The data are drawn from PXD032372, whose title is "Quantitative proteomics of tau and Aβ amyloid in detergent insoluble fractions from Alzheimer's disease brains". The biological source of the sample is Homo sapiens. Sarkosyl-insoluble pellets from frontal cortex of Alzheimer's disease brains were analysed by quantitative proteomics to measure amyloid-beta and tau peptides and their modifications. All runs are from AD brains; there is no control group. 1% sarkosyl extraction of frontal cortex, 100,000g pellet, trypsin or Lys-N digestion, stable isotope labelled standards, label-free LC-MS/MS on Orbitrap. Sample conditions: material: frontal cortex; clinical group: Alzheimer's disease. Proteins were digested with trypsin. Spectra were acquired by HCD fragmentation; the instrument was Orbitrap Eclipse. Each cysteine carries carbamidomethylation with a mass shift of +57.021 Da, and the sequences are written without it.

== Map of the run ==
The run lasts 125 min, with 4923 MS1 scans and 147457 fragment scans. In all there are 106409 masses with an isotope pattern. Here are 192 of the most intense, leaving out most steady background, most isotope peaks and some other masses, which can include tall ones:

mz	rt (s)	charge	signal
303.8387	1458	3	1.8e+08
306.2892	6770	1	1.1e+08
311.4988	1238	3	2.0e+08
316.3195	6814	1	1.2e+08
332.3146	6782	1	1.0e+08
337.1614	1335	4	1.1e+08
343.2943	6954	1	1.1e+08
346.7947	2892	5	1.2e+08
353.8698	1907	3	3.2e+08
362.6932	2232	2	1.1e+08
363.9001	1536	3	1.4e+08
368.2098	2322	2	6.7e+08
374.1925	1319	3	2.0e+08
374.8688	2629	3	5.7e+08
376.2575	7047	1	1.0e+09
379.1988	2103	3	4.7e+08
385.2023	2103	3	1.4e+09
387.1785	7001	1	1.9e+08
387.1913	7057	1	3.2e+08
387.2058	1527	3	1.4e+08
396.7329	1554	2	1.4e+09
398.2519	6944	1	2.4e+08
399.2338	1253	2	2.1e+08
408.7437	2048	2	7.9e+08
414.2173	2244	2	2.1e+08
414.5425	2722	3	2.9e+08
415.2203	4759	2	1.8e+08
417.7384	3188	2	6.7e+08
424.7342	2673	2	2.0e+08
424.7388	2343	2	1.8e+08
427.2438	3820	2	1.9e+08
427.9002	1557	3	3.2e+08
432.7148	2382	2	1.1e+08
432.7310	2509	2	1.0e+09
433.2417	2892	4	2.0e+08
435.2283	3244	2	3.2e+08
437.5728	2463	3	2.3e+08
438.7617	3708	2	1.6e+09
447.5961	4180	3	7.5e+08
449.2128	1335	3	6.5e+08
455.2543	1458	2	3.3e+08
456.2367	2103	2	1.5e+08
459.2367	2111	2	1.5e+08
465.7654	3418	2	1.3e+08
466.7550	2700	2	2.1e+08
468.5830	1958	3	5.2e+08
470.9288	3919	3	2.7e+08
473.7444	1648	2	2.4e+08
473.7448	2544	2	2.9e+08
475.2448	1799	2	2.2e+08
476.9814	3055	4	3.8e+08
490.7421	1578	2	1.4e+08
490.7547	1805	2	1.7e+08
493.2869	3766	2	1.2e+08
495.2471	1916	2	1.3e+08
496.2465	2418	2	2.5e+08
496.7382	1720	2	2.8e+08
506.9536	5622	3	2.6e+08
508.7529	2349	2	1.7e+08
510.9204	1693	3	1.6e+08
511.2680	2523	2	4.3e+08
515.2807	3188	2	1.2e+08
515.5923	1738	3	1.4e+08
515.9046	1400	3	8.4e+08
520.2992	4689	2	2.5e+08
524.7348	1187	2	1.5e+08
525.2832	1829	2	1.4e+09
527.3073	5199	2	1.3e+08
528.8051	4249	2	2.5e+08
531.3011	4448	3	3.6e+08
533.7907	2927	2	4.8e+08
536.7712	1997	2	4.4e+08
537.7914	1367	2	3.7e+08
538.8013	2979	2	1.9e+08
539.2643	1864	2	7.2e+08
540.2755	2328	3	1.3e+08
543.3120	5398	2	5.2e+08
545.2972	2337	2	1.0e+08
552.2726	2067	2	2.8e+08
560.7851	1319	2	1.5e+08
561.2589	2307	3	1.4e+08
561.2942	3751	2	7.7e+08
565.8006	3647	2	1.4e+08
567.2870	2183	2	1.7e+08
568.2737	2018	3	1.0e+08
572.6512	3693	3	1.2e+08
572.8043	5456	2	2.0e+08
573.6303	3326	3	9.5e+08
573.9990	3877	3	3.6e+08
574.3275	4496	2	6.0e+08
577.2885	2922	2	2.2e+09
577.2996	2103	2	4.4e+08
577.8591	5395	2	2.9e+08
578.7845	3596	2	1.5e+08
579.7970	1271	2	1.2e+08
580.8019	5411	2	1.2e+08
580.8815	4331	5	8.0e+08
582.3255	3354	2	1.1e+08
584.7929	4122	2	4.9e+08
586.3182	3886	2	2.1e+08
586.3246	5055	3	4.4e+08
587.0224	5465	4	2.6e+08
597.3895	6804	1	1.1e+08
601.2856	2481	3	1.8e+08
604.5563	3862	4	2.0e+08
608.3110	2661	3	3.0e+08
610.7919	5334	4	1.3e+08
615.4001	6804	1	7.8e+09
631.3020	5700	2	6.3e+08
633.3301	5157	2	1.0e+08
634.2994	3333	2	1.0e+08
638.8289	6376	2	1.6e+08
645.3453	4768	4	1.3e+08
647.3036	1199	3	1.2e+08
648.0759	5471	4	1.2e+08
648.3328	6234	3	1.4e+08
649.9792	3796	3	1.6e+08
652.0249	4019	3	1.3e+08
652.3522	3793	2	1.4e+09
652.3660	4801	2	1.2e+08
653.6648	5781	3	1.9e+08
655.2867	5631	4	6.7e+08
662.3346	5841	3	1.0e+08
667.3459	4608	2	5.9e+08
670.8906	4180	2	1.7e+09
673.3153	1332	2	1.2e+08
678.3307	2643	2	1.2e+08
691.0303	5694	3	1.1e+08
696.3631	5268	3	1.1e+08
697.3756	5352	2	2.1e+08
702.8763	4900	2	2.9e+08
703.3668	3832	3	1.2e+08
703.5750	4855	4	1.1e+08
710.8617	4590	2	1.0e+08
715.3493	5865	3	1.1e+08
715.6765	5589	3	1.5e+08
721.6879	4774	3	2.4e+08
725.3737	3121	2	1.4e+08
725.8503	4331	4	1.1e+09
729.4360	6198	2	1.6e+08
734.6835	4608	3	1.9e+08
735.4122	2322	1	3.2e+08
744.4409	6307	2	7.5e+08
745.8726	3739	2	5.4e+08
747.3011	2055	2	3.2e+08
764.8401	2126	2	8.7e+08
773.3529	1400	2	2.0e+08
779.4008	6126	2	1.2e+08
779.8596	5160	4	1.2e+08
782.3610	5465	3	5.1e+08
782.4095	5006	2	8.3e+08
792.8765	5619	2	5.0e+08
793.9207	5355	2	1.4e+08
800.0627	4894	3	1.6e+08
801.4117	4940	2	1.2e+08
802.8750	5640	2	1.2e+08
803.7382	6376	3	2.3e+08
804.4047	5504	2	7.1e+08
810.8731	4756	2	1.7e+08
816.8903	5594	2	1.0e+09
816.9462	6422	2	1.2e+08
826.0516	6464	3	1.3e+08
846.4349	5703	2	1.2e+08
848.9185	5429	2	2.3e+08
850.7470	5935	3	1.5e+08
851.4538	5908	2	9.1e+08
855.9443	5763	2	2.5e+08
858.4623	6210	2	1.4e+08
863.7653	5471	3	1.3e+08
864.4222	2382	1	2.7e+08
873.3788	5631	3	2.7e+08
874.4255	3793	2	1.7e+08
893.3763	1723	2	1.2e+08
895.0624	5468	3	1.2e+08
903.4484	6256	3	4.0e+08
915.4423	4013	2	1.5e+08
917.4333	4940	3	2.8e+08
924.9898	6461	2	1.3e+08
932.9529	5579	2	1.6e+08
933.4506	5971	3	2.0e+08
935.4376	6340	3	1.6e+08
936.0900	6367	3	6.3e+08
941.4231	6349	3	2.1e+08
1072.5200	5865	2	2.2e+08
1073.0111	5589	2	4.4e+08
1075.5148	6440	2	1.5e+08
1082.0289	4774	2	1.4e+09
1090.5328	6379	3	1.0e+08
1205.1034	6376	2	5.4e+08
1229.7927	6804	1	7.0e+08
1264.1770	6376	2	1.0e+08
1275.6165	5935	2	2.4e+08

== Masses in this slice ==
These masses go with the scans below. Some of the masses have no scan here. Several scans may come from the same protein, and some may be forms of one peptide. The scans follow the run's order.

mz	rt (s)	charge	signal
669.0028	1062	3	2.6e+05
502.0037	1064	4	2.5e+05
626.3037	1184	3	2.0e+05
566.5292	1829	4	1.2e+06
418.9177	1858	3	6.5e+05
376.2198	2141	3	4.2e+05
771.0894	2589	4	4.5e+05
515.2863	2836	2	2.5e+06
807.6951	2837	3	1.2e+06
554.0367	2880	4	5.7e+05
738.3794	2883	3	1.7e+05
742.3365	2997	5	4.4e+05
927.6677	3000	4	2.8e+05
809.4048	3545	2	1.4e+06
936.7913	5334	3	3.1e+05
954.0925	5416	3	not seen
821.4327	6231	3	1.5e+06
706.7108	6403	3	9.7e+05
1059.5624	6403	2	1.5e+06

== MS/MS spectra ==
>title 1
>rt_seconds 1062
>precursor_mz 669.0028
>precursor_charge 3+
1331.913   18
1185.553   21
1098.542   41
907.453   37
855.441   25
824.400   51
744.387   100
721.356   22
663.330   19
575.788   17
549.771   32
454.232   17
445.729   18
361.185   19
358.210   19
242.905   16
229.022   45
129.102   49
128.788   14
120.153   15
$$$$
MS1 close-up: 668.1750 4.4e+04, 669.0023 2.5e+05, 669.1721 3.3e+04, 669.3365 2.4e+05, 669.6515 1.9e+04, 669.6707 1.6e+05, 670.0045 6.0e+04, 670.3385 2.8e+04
Putative peptide: KTQPHEVSPEQPKDQEK
Assignment confidence: very likely
Peaks accounted for:
- 744.387: y6
- 824.400: y14++
- 129.102: y1-H2O
- 1098.542: y9
- 907.453: b8
- 549.771: y9++
- 721.356: b6
- 1185.553: y10
- 358.210: b3
- 361.185: b6++
- 663.330: precursor-NH3+++
- 445.729: b8-NH3++
- 454.232: b8++

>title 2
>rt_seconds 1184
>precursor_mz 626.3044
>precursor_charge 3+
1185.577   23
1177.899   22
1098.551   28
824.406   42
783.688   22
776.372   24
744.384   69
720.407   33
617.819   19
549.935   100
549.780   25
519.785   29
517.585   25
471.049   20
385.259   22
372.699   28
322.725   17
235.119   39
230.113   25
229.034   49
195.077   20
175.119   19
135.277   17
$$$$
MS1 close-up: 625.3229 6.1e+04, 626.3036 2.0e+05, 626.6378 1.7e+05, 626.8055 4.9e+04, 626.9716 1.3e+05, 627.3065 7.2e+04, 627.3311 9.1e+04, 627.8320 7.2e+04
Compared with scan 1, this peptide measures about 128.10 Da lighter. The peaks in common include scan 1's y6, y9, y9++, y10 and y14++. Moved by the same mass: that scan's b3 to 230.113 (b2 here).
Putative peptide: TQPHEVSPEQPKDQEK
Assignment confidence: very likely
Peaks accounted for:
- 744.384: y6
- 824.406: y14++
- 1098.551: y9
- 372.699: y6++
- 549.780: y9++
- 517.585: y13+++
- 230.113: b2
- 1185.577: y10

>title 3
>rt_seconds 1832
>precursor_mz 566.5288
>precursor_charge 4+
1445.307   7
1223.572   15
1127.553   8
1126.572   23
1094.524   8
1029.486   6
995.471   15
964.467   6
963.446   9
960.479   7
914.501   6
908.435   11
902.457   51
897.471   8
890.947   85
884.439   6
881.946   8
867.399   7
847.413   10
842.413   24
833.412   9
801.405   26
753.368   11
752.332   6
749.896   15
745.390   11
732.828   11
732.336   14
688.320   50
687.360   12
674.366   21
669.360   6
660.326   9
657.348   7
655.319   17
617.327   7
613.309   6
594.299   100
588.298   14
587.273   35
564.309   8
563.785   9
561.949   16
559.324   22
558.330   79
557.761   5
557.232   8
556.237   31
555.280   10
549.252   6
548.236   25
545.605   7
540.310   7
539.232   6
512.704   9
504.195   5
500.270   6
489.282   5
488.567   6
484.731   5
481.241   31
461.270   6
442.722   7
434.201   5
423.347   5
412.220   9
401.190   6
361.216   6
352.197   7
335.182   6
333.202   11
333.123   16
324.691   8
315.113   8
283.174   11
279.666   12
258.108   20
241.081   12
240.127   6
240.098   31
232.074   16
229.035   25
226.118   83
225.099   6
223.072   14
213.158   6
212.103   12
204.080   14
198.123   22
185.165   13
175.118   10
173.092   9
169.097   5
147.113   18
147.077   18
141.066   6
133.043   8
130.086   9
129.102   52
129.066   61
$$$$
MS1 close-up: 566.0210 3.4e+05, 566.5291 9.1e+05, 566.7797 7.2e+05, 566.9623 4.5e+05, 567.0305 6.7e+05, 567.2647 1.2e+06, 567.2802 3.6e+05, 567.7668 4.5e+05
Putative peptide: EQPQPPCTAKPDQVEPGKEK
Assignment confidence: very likely
Peaks accounted for:
- 594.299: y16+++
- 890.947: y16++
- 558.330: y5
- 129.102: y1-H2O
- 240.098: b2-H2O
- 842.413: y15++
- 1126.572: y10
- 258.108: b2
- 147.113: y1
- 655.319: int PPCTAK
- 561.949: y15+++
- 687.360: y6
- 279.666: y5++
- 241.081: b2-NH3
- 283.174: int PGK
- 555.280: y10-NH3++
- 412.220: int AKPD
- 130.086: y1-NH3
- 563.785: y10++
- 833.412: y15-H2O++
- 881.946: y16-H2O++
- 133.043: imm C(cam)
- 897.471: y8-NH3
- 540.310: y5-H2O
- 669.360: y6-H2O
- 461.270: y4
- 914.501: y8
- 335.182: y6-H2O++
Probably mixed in: CATITPDEAR, charge 2, m/z 567.26; its peaks: y1 175.118, b2 232.074, b3 333.123, y5 587.273, y6 688.320, y7 801.405, y8 902.457

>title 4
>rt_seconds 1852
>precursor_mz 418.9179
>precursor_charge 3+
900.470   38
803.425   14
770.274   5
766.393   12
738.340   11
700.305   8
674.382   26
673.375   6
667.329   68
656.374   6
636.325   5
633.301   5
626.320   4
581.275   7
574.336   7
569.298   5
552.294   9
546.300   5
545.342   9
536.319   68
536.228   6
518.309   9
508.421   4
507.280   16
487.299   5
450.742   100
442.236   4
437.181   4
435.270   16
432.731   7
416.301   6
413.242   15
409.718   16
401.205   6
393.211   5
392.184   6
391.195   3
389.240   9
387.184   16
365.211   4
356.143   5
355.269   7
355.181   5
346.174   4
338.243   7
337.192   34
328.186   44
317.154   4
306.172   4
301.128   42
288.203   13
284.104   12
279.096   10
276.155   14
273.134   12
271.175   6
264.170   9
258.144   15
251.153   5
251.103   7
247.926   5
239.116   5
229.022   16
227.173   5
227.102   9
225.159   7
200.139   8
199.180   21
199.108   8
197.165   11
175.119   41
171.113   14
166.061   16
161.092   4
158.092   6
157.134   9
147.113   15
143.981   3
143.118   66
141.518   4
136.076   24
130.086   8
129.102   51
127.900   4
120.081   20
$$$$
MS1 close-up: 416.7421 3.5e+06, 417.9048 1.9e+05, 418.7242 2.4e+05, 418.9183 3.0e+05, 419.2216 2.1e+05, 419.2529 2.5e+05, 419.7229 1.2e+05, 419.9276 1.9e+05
Putative peptide: KLIPEEEKIR
Assignment confidence: near certain
Peaks accounted for:
- 450.742: y7++
- 175.119: y1
- 900.470: y7
- 674.382: y5
- 387.184: int EEK
- 507.280: y8++
- 413.242: precursor-NH3+++
- 803.425: y6
- 288.203: y2
- 264.170: y4-H2O++
- 545.342: y4
- 200.139: y3-NH3++
- 338.243: b3-NH3
- 225.159: b2-NH3
- 355.269: b3
- 271.175: y2-NH3
- 158.092: y1-NH3
- 416.301: y3
- 656.374: y5-H2O
- 356.143: int PEE
- 393.211: y6-H2O++

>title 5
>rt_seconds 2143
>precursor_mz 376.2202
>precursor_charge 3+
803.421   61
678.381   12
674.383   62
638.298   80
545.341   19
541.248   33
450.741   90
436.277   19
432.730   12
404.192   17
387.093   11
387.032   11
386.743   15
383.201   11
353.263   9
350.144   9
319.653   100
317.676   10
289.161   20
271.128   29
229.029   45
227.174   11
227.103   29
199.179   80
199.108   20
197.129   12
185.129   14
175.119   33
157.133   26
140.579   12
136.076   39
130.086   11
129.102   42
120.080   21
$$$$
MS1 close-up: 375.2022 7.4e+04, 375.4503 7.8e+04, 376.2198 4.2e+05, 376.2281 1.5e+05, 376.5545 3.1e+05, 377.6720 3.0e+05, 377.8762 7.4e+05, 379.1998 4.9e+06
Relative to scan 4, this peptide measures about 128.09 Da lighter. The peaks in common include scan 4's y1, y4, y5, y6 and y7++. Shifted by that mass: that scan's b3 to 227.174 (b2 here).
Putative peptide: LIPEEEKIR
Assignment confidence: near certain
Peaks accounted for:
- 450.741: y7++
- 199.179: a2
- 674.383: y5
- 803.421: y6
- 175.119: y1
- 545.341: y4
- 227.174: b2

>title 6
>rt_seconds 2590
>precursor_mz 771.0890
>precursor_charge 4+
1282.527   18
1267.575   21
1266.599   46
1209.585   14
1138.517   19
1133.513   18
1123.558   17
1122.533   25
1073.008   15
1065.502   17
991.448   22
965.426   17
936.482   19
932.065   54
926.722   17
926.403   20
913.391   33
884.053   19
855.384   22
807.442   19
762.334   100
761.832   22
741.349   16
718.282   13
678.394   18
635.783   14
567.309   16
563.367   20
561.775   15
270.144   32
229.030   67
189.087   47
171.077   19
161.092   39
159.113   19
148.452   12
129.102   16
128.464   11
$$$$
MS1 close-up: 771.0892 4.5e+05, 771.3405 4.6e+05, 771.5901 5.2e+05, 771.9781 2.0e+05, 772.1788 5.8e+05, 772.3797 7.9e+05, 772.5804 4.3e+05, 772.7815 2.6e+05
Putative peptide: TSVGSSSSDEYKQEDSQGSGEEEDFIRK
Assignment confidence: near certain
Peaks accounted for:
- 932.065: y25+++
- 189.087: b2
- 1266.599: y11
- 161.092: a2
- 270.144: b3-H2O
- 1122.533: y9
- 991.448: y17++
- 563.367: y4
- 807.442: y6
- 884.053: y23+++
- 936.482: y7
- 171.077: b2-H2O
- 678.394: y5
- 1065.502: y8
- 129.102: y1-H2O
- 741.349: y13++
- 1073.008: y18++
- 561.775: y9++
- 1209.585: y10

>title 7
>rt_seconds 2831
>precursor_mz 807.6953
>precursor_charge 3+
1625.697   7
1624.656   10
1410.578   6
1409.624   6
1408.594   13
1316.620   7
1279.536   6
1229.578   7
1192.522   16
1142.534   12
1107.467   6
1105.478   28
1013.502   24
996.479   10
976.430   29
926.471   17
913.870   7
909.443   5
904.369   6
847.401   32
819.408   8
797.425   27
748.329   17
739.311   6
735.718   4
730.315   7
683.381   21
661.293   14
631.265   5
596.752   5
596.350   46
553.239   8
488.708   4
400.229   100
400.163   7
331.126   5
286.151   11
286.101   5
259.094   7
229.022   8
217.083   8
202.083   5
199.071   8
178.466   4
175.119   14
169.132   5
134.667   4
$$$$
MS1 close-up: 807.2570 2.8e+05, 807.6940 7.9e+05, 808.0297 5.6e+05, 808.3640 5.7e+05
Putative peptide: REPYDSVEESSESENSPVPQR
Assignment confidence: near certain
Peaks accounted for:
- 400.229: y3
- 596.350: y5
- 847.401: b7
- 976.430: b8
- 1105.478: b9
- 797.425: y7
- 1013.502: y9
- 683.381: y6
- 748.329: b6
- 926.471: y8
- 1192.522: b10
- 661.293: b5
- 175.119: y1
- 1408.594: b12
- 1142.534: y10
- 286.151: b2
- 1624.656: b14
- 996.479: y9-NH3
- 217.083: int ES
- 553.239: b9++
- 199.071: int ES-H2O
- 1316.620: y12
- 1229.578: y11
- 259.094: int EE
- 730.315: b6-H2O
- 904.369: b16-H2O++
- 739.311: b13-H2O++
- 1279.536: b11
- 331.126: int SEN
- 596.752: b10++
- 909.443: y8-NH3
- 631.265: b11-H2O++
- 202.083: int NS

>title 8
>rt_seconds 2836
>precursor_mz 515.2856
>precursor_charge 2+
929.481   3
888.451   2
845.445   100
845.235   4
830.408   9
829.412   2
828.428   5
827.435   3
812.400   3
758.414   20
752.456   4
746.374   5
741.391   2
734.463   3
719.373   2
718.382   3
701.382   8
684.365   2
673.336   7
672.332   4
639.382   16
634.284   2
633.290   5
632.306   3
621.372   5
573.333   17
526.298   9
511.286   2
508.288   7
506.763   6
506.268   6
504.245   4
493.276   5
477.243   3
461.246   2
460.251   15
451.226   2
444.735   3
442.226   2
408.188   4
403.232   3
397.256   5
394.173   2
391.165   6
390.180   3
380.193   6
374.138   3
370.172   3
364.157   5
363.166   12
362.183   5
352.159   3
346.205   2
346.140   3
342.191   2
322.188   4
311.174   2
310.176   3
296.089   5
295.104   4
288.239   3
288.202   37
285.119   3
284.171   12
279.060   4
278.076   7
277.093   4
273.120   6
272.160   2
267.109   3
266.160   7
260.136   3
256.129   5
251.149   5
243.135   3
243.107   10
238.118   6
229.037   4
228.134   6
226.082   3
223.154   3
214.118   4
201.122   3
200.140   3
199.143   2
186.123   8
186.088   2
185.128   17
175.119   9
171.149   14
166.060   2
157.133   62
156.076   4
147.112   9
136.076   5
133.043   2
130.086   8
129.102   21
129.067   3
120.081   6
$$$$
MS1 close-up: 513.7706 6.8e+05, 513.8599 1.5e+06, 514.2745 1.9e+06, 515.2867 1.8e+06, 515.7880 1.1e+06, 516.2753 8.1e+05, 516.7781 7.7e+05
Putative peptide: AISGQLGDIR
Assignment confidence: near certain
Peaks accounted for:
- 845.445: y8
- 157.133: a2
- 288.202: y2
- 758.414: y7
- 573.333: y5
- 185.128: b2
- 460.251: y4
- 175.119: y1
- 273.120: int SGQ
- 201.122: int IS
- 827.435: y8-H2O
- 403.232: y3
- 684.365: y6-NH3
- 311.174: b4-H2O
- 741.391: y7-NH3
- 342.191: y6-H2O++
- 272.160: b3
- 186.088: int GQ

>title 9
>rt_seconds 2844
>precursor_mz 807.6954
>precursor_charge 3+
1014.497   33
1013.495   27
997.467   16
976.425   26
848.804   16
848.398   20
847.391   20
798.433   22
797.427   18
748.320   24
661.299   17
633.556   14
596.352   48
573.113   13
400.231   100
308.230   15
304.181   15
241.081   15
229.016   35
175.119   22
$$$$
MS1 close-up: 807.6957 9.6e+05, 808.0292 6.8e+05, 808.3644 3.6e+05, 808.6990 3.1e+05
The same precursor as scan 7 and at about the same time. The peaks in common include scan 7's b6, b7, b8, y1, y3, y5, y7 and y9.
Putative peptide: REPYDSVEESSESENSPVPQR
Assignment confidence: very likely
Peaks accounted for:
- 400.231: y3
- 596.352: y5
- 1014.497: y9 M+1
- 1013.495: y9
- 976.425: b8
- 748.320: b6
- 175.119: y1
- 848.398: b7 M+1
- 847.391: b7
- 797.427: y7
- 661.299: b5

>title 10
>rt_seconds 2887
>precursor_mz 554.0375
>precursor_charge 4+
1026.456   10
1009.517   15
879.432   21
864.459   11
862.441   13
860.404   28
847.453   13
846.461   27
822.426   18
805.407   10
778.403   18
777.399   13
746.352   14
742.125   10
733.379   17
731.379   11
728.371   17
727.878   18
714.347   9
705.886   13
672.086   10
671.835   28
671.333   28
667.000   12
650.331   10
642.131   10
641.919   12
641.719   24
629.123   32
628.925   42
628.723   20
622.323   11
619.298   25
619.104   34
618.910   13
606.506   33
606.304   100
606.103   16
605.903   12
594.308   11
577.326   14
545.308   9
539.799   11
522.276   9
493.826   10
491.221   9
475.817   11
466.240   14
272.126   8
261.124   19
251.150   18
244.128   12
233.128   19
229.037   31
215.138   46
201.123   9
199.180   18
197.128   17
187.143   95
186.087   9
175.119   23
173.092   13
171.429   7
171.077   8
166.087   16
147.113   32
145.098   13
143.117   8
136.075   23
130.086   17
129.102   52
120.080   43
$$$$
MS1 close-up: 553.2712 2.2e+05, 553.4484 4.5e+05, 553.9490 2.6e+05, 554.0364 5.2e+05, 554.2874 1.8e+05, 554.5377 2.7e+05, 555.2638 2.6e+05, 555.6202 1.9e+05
Putative peptide: TIELNSTIADKYSAESSQKK
Assignment confidence: very likely
Peaks accounted for:
- 187.143: a2
- 129.102: y1-H2O
- 215.138: b2
- 147.113: y1
- 671.835: y12++ M+1
- 671.333: y12++
- 136.075: imm Y
- 778.403: y14++
- 727.878: y13++
- 197.128: b2-H2O
- 130.086: y1-NH3
- 577.326: y5
- 777.399: y7
- 667.000: y18+++
- 864.459: y8

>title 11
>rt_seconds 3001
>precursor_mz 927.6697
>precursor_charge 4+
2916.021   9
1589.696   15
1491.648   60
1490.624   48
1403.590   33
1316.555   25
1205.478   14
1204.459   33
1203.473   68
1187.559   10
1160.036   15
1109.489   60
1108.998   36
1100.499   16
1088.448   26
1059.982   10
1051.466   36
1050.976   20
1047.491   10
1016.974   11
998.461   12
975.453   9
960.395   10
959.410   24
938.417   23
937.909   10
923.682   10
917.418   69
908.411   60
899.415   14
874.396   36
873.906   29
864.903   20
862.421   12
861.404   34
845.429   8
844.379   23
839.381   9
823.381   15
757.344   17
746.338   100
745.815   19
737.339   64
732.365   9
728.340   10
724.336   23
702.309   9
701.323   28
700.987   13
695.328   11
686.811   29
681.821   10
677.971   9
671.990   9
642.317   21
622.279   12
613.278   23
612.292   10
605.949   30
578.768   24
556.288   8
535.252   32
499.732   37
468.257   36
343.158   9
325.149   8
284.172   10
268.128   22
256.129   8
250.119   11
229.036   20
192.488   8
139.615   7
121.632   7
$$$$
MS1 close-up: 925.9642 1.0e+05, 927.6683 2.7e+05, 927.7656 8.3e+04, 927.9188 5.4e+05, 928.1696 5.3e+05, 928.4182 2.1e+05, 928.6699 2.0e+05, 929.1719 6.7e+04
Putative peptide: SRGEGSSSLHASSFTPGTSPTSVSSLDEDSDSSPSHK
Assignment confidence: near certain
Peaks accounted for:
- 746.338: b15++
- 917.418: b19++
- 1203.473: y11
- 737.339: b15-H2O++
- 908.411: b19-H2O++
- 1490.624: y14
- 499.732: b10++
- 1108.998: y22++
- 1051.466: b22-NH3++
- 468.257: y4
- 861.404: b9
- 1403.590: y13
- 535.252: b11++
- 686.811: b14-H2O++
- 873.906: b18++
- 1088.448: y10
- 1316.555: y12
- 578.768: b12++
- 959.410: y9
- 844.379: y8
- 613.278: b13-H2O++
- 642.317: y6
- 864.903: b18-H2O++
- 1050.976: b22-H2O++
- 745.815: y14++
- 757.344: y7
- 1100.499: b23-H2O++
- 1589.696: y15
- 823.381: b17++
- 998.461: b10
- 622.279: b13++
- 1059.982: b22++
- 284.172: y2
- 1187.559: b25-H2O++
- 937.909: y18++
- 677.971: b21+++
- 702.309: y13++
- 343.158: int PGTS
- 256.129: int TPG

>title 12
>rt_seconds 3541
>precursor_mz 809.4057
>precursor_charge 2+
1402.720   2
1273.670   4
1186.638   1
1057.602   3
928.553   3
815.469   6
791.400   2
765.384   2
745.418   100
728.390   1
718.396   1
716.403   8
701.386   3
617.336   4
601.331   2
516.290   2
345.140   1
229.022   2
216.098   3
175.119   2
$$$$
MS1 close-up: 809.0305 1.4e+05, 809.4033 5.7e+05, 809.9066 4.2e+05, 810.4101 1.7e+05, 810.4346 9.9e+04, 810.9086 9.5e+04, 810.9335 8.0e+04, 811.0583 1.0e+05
Putative peptide: SQESEELVVTGGGGLR
Assignment confidence: near certain
Peaks accounted for:
- 716.403: y8
- 815.469: y9
- 617.336: y7
- 1273.670: y13
- 1057.602: y11
- 216.098: b2
- 928.553: y10
- 1402.720: y14
- 516.290: y6
- 175.119: y1
- 345.140: b3
- 1186.638: y12

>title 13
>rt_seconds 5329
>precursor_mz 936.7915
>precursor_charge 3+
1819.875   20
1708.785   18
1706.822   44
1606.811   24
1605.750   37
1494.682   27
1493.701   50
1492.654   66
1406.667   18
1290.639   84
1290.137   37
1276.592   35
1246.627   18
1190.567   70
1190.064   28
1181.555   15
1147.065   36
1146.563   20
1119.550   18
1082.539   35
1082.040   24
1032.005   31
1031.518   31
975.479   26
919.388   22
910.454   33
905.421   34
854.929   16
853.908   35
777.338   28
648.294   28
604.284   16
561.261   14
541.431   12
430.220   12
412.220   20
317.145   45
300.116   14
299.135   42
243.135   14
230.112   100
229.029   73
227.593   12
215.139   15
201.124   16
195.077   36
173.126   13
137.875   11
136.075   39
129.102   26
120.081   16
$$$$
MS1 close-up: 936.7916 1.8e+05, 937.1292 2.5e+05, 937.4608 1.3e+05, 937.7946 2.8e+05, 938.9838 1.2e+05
Putative peptide: TQSLSETLEITISEEEIKESQEER
Assignment confidence: near certain
Peaks accounted for:
- 230.112: b2
- 1290.639: y22++ M+1
- 1190.567: y20++ M+1
- 1492.654: y12
- 317.145: b3
- 1706.822: y14
- 299.135: b3-H2O
- 1290.137: y22++
- 1605.750: y13
- 1147.065: y19++ M+1
- 1082.539: y18++ M+1
- 853.908: y14++
- 1276.592: y10
- 905.421: y7
- 910.454: y15++
- 1031.518: y17++
- 1190.064: y20++
- 648.294: y5
- 777.338: y6
- 1082.040: y18++
- 412.220: b4-H2O
- 1146.563: y19++
- 1819.875: y15
- 1246.627: y21++
- 201.124: int SL
- 1181.555: y20-NH3++
- 215.139: int TL
- 300.116: b3-NH3
- 243.135: int LE
- 561.261: y4

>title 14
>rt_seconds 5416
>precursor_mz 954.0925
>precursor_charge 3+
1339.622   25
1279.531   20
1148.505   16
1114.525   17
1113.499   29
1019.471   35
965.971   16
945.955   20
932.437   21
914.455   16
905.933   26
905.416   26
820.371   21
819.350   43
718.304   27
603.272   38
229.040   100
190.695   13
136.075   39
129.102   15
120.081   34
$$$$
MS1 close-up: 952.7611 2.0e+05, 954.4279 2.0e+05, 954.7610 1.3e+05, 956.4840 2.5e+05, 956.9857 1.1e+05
Putative peptide: KTSLYFDEEPELEMESLTDSPEDR
Assignment confidence: very likely
Peaks accounted for:
- 819.350: y7
- 136.075: imm Y
- 603.272: y5
- 1019.471: y9
- 120.081: imm F
- 1113.499: b9
- 718.304: y6
- 1339.622: b11
- 932.437: y8
- 1279.531: y11
- 1148.505: y10

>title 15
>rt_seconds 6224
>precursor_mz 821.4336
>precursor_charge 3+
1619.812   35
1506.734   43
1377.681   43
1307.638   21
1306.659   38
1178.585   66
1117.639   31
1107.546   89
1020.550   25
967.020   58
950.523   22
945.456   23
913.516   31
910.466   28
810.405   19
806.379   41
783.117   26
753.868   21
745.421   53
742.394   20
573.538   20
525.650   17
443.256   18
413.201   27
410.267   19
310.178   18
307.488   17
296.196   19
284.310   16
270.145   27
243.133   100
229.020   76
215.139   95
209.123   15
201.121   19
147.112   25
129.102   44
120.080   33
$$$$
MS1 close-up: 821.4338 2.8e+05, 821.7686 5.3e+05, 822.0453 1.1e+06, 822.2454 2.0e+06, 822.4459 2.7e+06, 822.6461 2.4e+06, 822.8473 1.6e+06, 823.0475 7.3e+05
Putative peptide: LESTVLSILEAQASTLADEKSEK
Assignment confidence: near certain
Peaks accounted for:
- 243.133: b2
- 215.139: a2
- 1107.546: y10
- 1178.585: y11
- 967.020: y18++
- 129.102: y1-H2O
- 1506.734: y14
- 1377.681: y13
- 806.379: y7
- 1306.659: y12
- 1619.812: y15
- 910.466: y17++
- 413.201: b4-H2O
- 147.112: y1
- 753.868: y14++
- 201.121: int TV
- 810.405: y15++

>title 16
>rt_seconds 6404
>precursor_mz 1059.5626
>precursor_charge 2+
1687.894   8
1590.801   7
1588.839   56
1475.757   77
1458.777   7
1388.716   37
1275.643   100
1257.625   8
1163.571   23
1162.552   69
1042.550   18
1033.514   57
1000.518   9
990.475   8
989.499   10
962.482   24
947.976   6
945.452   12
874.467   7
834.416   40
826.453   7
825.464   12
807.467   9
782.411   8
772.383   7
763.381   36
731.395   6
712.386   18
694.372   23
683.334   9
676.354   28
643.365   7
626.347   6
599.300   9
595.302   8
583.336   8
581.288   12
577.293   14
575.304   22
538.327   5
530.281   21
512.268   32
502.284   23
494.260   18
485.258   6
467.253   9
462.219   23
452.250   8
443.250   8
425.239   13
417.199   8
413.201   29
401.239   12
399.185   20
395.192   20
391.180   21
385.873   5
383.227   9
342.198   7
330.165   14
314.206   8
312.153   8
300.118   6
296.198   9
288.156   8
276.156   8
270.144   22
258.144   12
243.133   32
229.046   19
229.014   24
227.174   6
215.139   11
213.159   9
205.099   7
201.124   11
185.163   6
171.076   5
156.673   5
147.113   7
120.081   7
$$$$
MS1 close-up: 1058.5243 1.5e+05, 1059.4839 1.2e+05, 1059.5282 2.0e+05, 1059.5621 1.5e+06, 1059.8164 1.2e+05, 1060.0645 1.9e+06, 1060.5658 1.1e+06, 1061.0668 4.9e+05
Against scan 15, this peptide measures about 344.17 Da lighter. Shared peaks include scan 15's b2 and y1. Shifted by that mass: scan 15's y7 to 462.219 (y4 here), y10 to 763.381 (y7 here), y11 to 834.416 (y8 here), y12 to 962.482 (y9 here), y13 to 1033.514 (y10 here).
Putative peptide: LESTVLSILEAQASTLADEK
Assignment confidence: near certain
Peaks accounted for:
- 1275.643: y12
- 1475.757: y14
- 1162.552: y11
- 1033.514: y10
- 1588.839: y15
- 834.416: y8
- 1388.716: y13
- 763.381: y7
- 243.133: b2
- 512.268: b5-H2O
- 413.201: b4-H2O
- 676.354: y6
- 962.482: y9
- 462.219: y4
- 502.284: a5
- 575.304: y5
- 270.144: int STV-H2O
- 391.180: y3
- 530.281: b5
- 712.386: b7-H2O
- 330.165: b3
- 945.452: y9-NH3
- 258.144: y2-H2O
- 825.464: b8-H2O
- 401.239: int STVL
- 215.139: a2
- 201.124: int TV
- 213.159: int VL
- 296.198: int TVL-H2O
- 288.156: int STV
- 276.156: y2
- 1687.894: y16
- 1257.625: y12-H2O
- 443.250: int SILE
- 314.206: int TVL
- 312.153: b3-H2O
- 417.199: int ESTV
- 643.365: b6
- 147.113: y1
- 227.174: int IL
- 185.163: int VL-CO

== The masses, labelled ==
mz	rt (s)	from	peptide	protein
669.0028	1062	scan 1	KTQPHEVSPEQPKDQEK	PCLO
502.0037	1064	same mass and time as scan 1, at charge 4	KTQPHEVSPEQPKDQEK	PCLO
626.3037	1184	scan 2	TQPHEVSPEQPKDQEK	PCLO
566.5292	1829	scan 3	EQPQPPCTAKPDQVEPGKEK	PCLO
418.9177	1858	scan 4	KLIPEEEKIR	PCLO
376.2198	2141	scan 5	LIPEEEKIR	PCLO
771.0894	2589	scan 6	TSVGSSSSDEYKQEDSQGSGEEEDFIRK	PCLO
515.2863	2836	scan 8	AISGQLGDIR	PCLO
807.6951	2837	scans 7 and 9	REPYDSVEESSESENSPVPQR	PCLO
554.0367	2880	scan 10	TIELNSTIADKYSAESSQKK	PCLO
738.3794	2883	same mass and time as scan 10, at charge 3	TIELNSTIADKYSAESSQKK	PCLO
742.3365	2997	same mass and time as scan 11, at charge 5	SRGEGSSSLHASSFTPGTSPTSVSSLDEDSDSSPSHK	PCLO
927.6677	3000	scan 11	SRGEGSSSLHASSFTPGTSPTSVSSLDEDSDSSPSHK	PCLO
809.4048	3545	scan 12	SQESEELVVTGGGGLR	PCLO
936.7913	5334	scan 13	TQSLSETLEITISEEEIKESQEER	PCLO
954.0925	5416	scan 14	KTSLYFDEEPELEMESLTDSPEDR	PCLO
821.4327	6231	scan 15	LESTVLSILEAQASTLADEKSEK	PCLO
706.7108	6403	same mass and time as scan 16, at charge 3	LESTVLSILEAQASTLADEK	PCLO
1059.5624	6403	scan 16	LESTVLSILEAQASTLADEK	PCLO

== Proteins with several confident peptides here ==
- Scans 1, 2, 3, 4, 5, 6, 7, 8, 9, 10, 11, 12, 13, 14, 15 and 16: 15 peptides of Protein piccolo (PCLO, Q9Y6V0). These scans cover residues 1114-1123, 1219-1228, 1319-1338, 1412-1475, 1507-1527, 1531-1558, 1650-1665 and 1669-1748 of its 5142 residues.